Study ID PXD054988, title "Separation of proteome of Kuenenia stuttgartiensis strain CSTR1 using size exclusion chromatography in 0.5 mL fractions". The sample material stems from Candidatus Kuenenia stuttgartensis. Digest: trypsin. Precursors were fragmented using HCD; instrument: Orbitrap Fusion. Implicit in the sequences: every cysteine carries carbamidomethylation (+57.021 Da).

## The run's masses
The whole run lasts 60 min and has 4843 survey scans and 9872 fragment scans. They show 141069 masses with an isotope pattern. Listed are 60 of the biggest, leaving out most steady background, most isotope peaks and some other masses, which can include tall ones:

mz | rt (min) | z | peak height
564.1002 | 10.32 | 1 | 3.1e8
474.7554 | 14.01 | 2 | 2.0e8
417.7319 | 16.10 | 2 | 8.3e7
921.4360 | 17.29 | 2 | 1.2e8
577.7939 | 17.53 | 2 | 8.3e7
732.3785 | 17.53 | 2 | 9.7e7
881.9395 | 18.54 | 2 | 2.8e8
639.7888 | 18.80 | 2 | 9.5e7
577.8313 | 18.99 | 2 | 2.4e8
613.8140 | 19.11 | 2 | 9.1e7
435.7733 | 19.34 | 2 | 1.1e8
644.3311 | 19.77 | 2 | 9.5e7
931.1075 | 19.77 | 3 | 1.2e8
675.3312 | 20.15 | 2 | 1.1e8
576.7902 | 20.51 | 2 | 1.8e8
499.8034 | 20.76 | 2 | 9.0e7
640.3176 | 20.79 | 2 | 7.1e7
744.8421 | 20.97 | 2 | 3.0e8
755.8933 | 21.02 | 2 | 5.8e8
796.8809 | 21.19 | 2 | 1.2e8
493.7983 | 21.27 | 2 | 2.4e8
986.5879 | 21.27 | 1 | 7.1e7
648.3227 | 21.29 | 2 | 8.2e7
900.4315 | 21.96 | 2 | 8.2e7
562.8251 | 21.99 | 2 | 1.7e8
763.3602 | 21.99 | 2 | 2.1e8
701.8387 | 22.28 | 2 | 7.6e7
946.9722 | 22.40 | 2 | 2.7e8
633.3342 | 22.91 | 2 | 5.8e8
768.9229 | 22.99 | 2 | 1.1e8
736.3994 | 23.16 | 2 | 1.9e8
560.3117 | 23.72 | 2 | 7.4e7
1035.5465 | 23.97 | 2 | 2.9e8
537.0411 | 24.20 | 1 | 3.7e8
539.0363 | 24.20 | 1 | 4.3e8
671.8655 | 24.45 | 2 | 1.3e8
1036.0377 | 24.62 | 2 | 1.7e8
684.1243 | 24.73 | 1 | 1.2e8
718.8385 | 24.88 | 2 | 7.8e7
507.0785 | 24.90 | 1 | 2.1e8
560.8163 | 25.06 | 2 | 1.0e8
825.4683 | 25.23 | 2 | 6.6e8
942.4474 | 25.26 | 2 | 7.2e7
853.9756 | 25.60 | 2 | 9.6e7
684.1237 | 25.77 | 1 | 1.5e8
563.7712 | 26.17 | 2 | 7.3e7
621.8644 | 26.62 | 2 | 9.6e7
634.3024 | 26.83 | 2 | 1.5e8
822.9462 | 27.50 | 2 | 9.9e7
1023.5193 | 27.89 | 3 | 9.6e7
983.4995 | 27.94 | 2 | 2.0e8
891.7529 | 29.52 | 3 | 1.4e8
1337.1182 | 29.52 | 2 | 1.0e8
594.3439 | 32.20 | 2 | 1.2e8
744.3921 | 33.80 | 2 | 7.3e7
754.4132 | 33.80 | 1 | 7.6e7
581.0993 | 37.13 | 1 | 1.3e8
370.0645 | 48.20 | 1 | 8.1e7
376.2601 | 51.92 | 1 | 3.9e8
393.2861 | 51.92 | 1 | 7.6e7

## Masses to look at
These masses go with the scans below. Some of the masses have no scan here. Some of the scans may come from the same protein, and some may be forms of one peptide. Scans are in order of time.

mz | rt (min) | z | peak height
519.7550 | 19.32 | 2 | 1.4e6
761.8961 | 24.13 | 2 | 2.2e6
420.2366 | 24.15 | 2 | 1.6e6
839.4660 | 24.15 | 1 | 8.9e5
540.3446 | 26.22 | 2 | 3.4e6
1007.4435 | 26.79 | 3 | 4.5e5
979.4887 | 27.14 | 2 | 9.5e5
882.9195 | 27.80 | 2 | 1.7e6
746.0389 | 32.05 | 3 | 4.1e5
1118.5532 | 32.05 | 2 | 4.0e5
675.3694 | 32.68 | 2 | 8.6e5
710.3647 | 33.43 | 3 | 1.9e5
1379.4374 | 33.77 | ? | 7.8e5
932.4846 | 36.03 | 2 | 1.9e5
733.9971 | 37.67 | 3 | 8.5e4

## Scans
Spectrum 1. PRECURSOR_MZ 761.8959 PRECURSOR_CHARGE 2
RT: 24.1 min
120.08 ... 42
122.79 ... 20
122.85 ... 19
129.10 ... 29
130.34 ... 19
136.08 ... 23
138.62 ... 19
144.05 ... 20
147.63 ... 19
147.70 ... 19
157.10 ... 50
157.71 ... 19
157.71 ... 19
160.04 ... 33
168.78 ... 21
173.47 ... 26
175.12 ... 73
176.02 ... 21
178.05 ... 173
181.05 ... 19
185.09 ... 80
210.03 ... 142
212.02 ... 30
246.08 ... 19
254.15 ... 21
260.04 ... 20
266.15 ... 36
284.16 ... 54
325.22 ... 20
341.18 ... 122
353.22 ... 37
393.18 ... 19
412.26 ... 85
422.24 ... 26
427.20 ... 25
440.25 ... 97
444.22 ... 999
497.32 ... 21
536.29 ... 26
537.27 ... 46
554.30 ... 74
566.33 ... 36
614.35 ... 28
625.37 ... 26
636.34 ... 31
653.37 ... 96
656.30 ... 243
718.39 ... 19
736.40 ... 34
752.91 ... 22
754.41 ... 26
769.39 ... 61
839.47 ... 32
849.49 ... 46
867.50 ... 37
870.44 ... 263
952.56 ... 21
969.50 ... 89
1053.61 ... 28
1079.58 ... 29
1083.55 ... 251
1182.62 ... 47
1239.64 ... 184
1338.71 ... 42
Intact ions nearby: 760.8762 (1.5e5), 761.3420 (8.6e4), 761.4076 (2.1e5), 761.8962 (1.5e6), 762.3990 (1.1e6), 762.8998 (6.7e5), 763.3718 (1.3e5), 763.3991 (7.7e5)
Ranked matches:
1) SPVGVNVTIPDPGDR [99%]
Source protein: Uncharacterized protein (KsCSTR_19140, Q1Q2F1, Kuenenia stuttgartiensis)
Identified fragments:
* 157.10 = a2
* 175.12 = y1
* 185.09 = b2
* 254.15 = internal PVG
* 266.15 = b3-18
* 284.16 = b3
* 341.18 = b4
* 353.22 = internal PVGV
* 412.26 = a5
* 422.24 = b5-18
* 427.20 = y4-17
* 440.25 = b5
* 444.22 = y4
* 536.29 = b6-18
* 537.27 = b6-17
* 554.30 = b6
* 566.33 = internal PVGVNV
* 625.37 = a7
* 636.34 = b7-17
* 653.37 = b7
* 656.30 = y6
* 718.39 = y14^2
* 736.40 = b8-18
* 754.41 = b8
* 769.39 = y7
* 849.49 = b9-18
* 867.50 = b9
* 870.44 = y8
* 969.50 = y9
* 1079.58 = b11
* 1083.55 = y10
* 1182.62 = y11
* 1239.64 = y12
* 1338.71 = y13

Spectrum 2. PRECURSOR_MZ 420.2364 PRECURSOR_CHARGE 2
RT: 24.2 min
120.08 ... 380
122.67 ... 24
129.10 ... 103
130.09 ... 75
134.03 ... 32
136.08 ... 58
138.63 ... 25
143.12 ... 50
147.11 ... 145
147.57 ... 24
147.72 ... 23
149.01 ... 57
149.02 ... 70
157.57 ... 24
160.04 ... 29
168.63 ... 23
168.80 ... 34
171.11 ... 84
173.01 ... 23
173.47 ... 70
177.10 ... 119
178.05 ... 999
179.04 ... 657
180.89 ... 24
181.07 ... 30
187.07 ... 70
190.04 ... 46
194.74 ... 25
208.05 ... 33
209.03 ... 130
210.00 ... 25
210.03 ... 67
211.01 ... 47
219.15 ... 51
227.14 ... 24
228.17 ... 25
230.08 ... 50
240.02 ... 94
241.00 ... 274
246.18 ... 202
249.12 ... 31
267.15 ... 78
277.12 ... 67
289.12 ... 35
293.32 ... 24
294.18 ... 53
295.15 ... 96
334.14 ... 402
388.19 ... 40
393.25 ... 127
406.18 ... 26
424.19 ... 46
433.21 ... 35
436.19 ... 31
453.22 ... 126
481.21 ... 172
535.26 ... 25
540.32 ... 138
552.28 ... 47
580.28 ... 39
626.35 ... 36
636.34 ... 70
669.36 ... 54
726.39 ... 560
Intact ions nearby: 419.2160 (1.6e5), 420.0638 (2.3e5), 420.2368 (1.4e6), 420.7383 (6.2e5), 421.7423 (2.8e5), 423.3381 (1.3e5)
Ranked matches:
1) IGEFFVK [99%]
Source protein: Uncharacterized protein (KsCSTR_19140, Q1Q2F1, Kuenenia stuttgartiensis)
Identified fragments:
* 120.08 = imm(F)
* 129.10 = y1-18
* 130.09 = y1-17
* 143.12 = a2
* 147.11 = y1
* 171.11 = b2
* 228.17 = y2-18
* 246.18 = y2
* 334.14 = internal GEF
* 393.25 = y3
* 406.18 = internal EFF-18
* 424.19 = internal EFF
* 481.21 = internal GEFF
* 540.32 = y4
* 669.36 = y5
* 726.39 = y6

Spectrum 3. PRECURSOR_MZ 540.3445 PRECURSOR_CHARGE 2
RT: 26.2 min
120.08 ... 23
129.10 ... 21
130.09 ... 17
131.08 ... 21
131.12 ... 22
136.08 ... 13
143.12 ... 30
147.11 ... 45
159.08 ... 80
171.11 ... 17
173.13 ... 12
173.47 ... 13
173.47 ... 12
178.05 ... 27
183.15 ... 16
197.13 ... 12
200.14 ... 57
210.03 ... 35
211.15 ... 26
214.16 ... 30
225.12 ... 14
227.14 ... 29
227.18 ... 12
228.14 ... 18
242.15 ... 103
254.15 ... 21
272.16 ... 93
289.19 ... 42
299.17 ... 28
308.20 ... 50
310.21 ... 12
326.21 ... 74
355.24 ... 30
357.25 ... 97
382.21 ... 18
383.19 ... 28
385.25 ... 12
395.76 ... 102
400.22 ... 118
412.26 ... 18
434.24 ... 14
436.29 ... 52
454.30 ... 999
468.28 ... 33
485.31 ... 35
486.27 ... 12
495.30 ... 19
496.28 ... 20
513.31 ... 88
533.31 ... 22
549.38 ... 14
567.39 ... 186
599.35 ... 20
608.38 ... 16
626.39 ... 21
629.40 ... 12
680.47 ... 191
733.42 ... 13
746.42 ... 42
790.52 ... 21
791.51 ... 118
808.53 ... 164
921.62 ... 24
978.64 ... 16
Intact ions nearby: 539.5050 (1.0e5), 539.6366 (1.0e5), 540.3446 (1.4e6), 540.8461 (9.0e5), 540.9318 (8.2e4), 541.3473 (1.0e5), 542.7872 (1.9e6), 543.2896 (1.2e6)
Ranked matches:
1) TGLQIIPPIK [99%]
Source protein: Uncharacterized protein (KsCSTR_19140, Q1Q2F1, Kuenenia stuttgartiensis)
Identified fragments:
* 129.10 = y1-18
* 130.09 = y1-17
* 131.08 = a2
* 143.12 = internal GL-28
* 147.11 = y1
* 159.08 = b2
* 171.11 = internal GL
* 183.15 = internal IP-28
* 211.15 = internal IP
* 214.16 = internal LQ-28
* 227.18 = internal II
* 242.15 = internal LQ
* 254.15 = b3-18
* 272.16 = b3
* 299.17 = internal GLQ
* 308.20 = internal IPP
* 355.24 = internal LQI
* 357.25 = y3
* 382.21 = b4-18
* 383.19 = b4-17
* 400.22 = b4
* 412.26 = internal GLQI
* 436.29 = y4-18
* 454.30 = y4
* 485.31 = a5
* 495.30 = b5-18
* 496.28 = b5-17
* 513.31 = b5
* 567.39 = y5
* 608.38 = b6-18
* 626.39 = b6
* 680.47 = y6
* 791.51 = y7-17
* 808.53 = y7
* 921.62 = y8
* 978.64 = y9

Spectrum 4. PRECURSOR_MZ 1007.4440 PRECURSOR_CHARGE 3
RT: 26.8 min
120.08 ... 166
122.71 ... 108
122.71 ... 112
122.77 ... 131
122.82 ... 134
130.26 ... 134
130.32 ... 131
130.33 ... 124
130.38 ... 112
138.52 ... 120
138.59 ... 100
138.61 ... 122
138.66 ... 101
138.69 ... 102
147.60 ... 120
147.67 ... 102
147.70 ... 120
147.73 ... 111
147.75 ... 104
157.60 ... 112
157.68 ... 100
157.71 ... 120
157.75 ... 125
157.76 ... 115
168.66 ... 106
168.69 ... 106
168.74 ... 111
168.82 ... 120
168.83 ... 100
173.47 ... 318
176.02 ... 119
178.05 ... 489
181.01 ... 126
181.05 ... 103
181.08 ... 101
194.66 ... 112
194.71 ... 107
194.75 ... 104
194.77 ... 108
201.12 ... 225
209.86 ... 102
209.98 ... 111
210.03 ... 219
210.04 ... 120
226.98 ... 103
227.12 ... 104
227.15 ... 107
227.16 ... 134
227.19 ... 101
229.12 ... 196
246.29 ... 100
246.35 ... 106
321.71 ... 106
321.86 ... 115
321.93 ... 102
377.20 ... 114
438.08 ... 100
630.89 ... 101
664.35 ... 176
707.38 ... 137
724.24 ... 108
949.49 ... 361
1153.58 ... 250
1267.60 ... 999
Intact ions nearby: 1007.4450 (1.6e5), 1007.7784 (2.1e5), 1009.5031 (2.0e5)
Ranked matches:
1) EVVDSEEAEHYSESEFGFGEVSTVTEK [60%]
Source protein: RNA polymerase sigma factor SigA (rpoD, Q1PW65, Kuenenia stuttgartiensis), if the peptide is right
Identified fragments:
* 120.08 = imm(F)
* 201.12 = a2
* 229.12 = b2
* 377.20 = y3
* 664.35 = y6
* 949.49 = y9
* 1153.58 = y11

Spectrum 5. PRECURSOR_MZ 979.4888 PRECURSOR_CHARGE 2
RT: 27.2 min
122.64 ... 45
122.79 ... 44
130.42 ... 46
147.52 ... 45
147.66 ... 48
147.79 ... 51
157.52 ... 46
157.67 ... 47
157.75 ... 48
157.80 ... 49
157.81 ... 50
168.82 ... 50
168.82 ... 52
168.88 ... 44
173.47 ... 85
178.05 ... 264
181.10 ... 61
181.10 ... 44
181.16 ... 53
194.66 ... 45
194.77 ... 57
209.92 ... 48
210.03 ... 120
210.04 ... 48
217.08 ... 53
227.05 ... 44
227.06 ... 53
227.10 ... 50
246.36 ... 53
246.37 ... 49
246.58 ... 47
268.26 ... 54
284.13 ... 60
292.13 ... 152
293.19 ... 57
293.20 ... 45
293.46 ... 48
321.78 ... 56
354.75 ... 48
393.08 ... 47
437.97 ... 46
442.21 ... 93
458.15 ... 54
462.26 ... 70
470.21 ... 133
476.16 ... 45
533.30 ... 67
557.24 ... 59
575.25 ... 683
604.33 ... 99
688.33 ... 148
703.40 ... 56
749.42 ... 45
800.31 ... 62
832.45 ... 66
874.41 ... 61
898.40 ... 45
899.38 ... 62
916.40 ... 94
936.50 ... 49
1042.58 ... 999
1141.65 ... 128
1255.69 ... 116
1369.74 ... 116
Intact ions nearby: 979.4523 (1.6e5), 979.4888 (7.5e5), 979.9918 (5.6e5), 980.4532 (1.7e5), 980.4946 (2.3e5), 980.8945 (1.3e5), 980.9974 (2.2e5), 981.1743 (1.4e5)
Ranked matches:
1) SESGDLNNVPIEVAASVEK [99%]
Source protein: Uncharacterized protein (KsCSTR_19140, Q1Q2F1, Kuenenia stuttgartiensis)
Identified fragments:
* 217.08 = b2
* 458.15 = b5-18
* 462.26 = y4
* 476.16 = b5
* 533.30 = y5
* 604.33 = y6
* 703.40 = y7
* 800.31 = b8-17
* 832.45 = y8
* 898.40 = b9-18
* 899.38 = b9-17
* 916.40 = b9
* 1042.58 = y10
* 1141.65 = y11
* 1255.69 = y12
* 1369.74 = y13

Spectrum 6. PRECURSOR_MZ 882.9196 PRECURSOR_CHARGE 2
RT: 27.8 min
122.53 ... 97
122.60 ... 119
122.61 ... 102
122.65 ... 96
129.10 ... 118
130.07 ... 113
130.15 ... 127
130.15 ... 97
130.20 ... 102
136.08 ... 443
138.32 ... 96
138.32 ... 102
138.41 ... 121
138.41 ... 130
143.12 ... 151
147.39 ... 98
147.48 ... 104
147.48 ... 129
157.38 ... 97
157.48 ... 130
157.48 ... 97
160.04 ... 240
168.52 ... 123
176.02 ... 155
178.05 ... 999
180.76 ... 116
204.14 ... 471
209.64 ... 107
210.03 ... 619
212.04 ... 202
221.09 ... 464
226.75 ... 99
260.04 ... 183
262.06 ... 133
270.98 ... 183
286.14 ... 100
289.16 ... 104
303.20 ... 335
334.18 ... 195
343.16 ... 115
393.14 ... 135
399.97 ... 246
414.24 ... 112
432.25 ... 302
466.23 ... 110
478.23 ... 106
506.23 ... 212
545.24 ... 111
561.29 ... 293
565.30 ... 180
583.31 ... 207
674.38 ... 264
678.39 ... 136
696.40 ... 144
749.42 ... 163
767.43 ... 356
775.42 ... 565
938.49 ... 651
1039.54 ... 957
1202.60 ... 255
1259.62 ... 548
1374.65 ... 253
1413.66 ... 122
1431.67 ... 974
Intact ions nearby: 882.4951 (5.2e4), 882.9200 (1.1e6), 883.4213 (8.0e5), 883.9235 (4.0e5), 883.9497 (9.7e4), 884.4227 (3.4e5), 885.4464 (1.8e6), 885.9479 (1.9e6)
Ranked matches:
1) YGIGDGYTYTLEEVGK [99%]
Source protein: RNA polymerase sigma factor SigA (rpoD, Q1PW65, Kuenenia stuttgartiensis)
Identified fragments:
* 129.10 = y1-18
* 136.08 = imm(Y)
* 204.14 = y2
* 221.09 = b2
* 286.14 = internal IGD
* 303.20 = y3
* 334.18 = b3
* 343.16 = internal GIGD
* 393.14 = internal GDGY
* 414.24 = y4-18
* 432.25 = y4
* 478.23 = a5
* 506.23 = b5
* 545.24 = b6-18
* 561.29 = y5
* 674.38 = y6
* 775.42 = y7
* 938.49 = y8
* 1039.54 = y9
* 1202.60 = y10
* 1259.62 = y11
* 1374.65 = y12
* 1413.66 = y13-18
* 1431.67 = y13

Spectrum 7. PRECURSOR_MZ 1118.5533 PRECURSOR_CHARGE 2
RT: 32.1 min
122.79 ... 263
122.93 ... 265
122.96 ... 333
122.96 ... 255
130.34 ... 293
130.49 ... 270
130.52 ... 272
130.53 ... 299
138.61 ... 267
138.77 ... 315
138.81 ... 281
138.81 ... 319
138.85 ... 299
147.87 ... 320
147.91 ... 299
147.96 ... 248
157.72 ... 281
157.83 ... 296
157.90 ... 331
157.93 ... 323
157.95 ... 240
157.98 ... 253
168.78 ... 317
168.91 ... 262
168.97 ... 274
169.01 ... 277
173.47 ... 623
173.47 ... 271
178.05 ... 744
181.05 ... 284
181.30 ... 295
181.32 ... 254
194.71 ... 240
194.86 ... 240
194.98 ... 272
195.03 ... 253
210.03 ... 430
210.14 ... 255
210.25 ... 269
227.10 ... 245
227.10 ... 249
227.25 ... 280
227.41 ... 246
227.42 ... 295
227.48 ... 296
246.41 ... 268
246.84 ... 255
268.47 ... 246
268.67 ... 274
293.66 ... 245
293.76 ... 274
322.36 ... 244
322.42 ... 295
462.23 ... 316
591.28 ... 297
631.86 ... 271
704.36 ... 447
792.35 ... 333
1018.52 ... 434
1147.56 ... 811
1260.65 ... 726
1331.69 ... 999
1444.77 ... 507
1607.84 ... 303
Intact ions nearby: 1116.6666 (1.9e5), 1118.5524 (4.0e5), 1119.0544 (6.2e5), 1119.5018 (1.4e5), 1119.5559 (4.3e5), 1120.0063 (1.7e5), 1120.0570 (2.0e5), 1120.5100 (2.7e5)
Ranked matches:
1) ELEEQYLALENTVLETGER [99%]
Source protein: RNA polymerase sigma factor SigA (rpoD, Q1PW65, Kuenenia stuttgartiensis)
Identified fragments:
* 462.23 = y4
* 591.28 = y5
* 704.36 = y6
* 792.35 = b6
* 1018.52 = y9
* 1147.56 = y10
* 1260.65 = y11
* 1331.69 = y12
* 1444.77 = y13
* 1607.84 = y14

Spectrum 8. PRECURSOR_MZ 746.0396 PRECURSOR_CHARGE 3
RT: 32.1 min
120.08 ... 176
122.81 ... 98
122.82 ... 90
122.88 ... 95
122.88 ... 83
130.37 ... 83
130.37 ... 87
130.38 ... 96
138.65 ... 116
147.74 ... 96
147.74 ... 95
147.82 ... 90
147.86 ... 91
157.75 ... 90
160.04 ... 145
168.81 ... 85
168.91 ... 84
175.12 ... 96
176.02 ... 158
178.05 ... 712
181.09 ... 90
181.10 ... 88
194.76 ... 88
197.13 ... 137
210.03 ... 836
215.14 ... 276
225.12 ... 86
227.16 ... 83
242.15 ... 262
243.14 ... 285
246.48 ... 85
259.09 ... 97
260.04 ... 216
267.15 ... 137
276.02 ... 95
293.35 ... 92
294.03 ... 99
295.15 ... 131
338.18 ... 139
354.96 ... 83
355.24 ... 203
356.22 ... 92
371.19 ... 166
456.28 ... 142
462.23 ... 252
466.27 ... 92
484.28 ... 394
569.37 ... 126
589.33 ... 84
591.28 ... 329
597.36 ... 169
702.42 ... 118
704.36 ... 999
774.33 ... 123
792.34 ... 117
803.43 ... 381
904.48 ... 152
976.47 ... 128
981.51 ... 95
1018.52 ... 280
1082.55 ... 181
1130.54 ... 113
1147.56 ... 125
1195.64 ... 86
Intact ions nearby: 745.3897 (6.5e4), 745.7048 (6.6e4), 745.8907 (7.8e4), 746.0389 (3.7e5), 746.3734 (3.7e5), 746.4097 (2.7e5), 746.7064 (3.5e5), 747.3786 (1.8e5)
Same neutral mass as scan 7, at another charge and at about the same time. The peaks in common include that scan's b6, y4, y5, y6, y9 and y10.
Ranked matches:
1) ELEEQYLALENTVLETGER [99%]
Source protein: RNA polymerase sigma factor SigA (rpoD, Q1PW65, Kuenenia stuttgartiensis)
Identified fragments:
* 175.12 = y1
* 215.14 = a2
* 225.12 = b2-18
* 243.14 = b2
* 462.23 = y4
* 591.28 = y5
* 704.36 = y6
* 774.33 = b6-18
* 792.34 = b6
* 803.43 = y7
* 904.48 = y8
* 976.47 = b8
* 1018.52 = y9
* 1130.54 = y10-17
* 1147.56 = y10

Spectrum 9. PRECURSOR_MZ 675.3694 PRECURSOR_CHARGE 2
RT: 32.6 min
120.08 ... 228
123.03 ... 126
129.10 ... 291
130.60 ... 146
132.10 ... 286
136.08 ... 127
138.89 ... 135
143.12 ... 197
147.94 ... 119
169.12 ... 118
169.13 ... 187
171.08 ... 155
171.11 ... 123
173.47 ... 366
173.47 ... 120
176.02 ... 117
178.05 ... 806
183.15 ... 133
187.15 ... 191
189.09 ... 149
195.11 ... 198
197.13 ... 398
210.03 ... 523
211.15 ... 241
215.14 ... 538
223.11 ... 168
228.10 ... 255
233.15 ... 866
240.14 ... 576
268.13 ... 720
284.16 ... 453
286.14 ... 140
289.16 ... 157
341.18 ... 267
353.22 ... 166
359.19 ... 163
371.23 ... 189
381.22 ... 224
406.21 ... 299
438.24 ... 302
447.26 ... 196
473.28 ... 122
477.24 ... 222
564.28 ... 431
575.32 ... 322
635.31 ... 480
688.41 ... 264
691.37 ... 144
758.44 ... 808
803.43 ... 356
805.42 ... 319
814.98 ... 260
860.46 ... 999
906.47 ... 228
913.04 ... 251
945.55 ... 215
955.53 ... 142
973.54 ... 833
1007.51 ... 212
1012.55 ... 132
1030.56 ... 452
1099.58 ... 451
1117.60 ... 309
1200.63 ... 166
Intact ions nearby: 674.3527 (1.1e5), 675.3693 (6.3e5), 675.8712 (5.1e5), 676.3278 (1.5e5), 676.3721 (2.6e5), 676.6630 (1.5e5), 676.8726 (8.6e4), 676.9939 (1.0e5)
Ranked matches:
1) KLEGFLDGIGSTI [99%]
Source protein: RNA polymerase sigma factor SigA (rpoD, Q1PW65, Kuenenia stuttgartiensis)
Identified fragments:
* 120.08 = imm(F)
* 132.10 = y1
* 215.14 = y2-18
* 233.15 = y2
* 286.14 = internal LDG
* 353.22 = b3-18
* 359.19 = y4-18
* 371.23 = b3
* 575.32 = b5
* 688.41 = b6
* 803.43 = b7
* 860.46 = b8
* 945.55 = a9
* 955.53 = b9-18
* 973.54 = b9
* 1012.55 = b10-18
* 1030.56 = b10
* 1099.58 = b11-18
* 1117.60 = b11
* 1200.63 = b12-18

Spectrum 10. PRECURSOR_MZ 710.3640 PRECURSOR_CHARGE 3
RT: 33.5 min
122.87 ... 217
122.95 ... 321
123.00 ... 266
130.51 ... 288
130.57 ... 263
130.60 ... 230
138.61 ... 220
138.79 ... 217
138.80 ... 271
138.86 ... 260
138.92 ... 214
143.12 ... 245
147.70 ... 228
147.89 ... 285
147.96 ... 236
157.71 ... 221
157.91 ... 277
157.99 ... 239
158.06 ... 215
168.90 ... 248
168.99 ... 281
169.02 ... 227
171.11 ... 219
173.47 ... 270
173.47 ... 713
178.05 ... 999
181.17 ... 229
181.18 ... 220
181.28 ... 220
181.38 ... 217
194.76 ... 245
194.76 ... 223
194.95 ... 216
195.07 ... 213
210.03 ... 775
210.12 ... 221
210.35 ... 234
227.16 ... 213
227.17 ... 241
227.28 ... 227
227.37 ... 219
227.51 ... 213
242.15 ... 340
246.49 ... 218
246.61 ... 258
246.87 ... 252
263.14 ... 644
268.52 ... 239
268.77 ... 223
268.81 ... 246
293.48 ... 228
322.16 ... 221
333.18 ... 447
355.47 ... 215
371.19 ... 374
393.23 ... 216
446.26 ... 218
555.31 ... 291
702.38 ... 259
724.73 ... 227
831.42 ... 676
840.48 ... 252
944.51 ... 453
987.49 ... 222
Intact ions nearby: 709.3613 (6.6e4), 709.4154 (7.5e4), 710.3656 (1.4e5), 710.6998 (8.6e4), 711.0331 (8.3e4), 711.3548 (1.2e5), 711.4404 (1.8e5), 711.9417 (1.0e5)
Ranked matches:
1) LQEIALEMEQLEQQIGEK [90%]
Source protein: RNA polymerase sigma factor SigA (rpoD, Q1PW65, Kuenenia stuttgartiensis)
Identified fragments:
* 242.15 = b2
* 333.18 = y3
* 371.19 = b3
* 446.26 = y4
* 555.31 = b5
* 702.38 = y6
* 831.42 = y7
* 944.51 = y8

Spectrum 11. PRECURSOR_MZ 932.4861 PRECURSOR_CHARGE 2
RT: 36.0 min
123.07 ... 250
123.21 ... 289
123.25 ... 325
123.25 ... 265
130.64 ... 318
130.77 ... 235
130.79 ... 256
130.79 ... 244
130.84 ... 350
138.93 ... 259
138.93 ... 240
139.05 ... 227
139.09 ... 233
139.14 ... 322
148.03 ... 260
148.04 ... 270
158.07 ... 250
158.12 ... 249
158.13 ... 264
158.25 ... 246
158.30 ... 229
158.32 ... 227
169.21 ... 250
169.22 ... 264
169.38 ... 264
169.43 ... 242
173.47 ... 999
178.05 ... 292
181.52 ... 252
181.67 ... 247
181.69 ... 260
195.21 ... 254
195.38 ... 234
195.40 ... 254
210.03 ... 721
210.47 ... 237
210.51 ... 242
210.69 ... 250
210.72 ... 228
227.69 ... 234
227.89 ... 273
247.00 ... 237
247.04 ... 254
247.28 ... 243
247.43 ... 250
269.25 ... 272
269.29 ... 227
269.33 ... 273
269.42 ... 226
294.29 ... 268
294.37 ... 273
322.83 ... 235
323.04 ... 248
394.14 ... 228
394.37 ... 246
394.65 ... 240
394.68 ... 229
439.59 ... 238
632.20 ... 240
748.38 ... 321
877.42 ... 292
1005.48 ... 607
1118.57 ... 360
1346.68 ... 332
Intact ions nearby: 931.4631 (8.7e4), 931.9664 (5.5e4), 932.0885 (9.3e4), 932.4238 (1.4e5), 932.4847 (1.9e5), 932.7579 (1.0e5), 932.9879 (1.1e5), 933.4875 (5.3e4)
Ranked matches:
1) GLSFLDLIQEGNTGLMR [90%]
Source protein: RNA polymerase sigma factor SigA (rpoD, Q1PW65, Kuenenia stuttgartiensis)
Identified fragments:
* 748.38 = y7
* 877.42 = y8
* 1005.48 = y9
* 1118.57 = y10
* 1346.68 = y12

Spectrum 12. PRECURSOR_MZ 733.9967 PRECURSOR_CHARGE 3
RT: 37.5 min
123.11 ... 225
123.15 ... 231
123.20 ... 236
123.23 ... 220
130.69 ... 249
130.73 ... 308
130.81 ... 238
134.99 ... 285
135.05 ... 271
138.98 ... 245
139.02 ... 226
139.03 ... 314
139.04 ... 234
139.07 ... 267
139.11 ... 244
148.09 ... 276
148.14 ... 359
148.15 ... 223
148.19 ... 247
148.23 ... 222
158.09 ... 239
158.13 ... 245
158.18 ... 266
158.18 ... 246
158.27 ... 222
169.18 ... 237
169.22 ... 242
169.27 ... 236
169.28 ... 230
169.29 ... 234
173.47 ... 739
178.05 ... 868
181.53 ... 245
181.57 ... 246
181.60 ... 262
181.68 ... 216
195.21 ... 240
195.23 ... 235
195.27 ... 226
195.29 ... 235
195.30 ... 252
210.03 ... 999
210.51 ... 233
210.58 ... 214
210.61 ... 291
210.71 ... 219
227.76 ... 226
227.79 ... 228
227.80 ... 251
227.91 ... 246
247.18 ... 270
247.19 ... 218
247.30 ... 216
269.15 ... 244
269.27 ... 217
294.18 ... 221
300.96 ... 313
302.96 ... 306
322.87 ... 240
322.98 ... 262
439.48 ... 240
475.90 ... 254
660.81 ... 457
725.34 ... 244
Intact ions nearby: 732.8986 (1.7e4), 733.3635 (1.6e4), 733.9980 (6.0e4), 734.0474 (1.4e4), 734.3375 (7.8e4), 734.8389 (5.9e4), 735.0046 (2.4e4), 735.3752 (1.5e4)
Ranked matches: none found

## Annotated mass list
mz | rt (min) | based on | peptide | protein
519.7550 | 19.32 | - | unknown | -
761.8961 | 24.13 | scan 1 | SPVGVNVTIPDPGDR | Uncharacterized protein (Q1Q2F1)
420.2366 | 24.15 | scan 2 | IGEFFVK | Uncharacterized protein (Q1Q2F1)
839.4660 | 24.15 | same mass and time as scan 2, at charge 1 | IGEFFVK | Uncharacterized protein (Q1Q2F1)
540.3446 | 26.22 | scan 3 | TGLQIIPPIK | Uncharacterized protein (Q1Q2F1)
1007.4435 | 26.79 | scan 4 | EVVDSEEAEHYSESEFGFGEVSTVTEK (uncertain) | rpoD, if the peptide is right
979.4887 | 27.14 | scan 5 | SESGDLNNVPIEVAASVEK | Uncharacterized protein (Q1Q2F1)
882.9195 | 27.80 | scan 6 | YGIGDGYTYTLEEVGK | rpoD
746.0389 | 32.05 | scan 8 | ELEEQYLALENTVLETGER | rpoD
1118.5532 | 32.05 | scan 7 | ELEEQYLALENTVLETGER | rpoD
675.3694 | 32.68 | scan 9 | KLEGFLDGIGSTI | rpoD
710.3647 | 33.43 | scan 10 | LQEIALEMEQLEQQIGEK | rpoD
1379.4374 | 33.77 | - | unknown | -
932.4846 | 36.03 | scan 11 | GLSFLDLIQEGNTGLMR | rpoD
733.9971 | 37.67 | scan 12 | unknown | -

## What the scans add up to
- Scans 1, 2, 3 and 5: 4 peptides of Uncharacterized protein (KsCSTR_19140, Q1Q2F1, Kuenenia stuttgartiensis). These scans cover residues 33-51, 68-89 and 118-127 of its 342 residues.
- Scans 6, 7, 8, 9, 10 and 11: 5 peptides of RNA polymerase sigma factor SigA (rpoD, Q1PW65, Kuenenia stuttgartiensis). These scans cover residues 243-260, 272-290, 331-347, 496-511 and 539-551 of its 551 residues. Scan 4 may belong here too.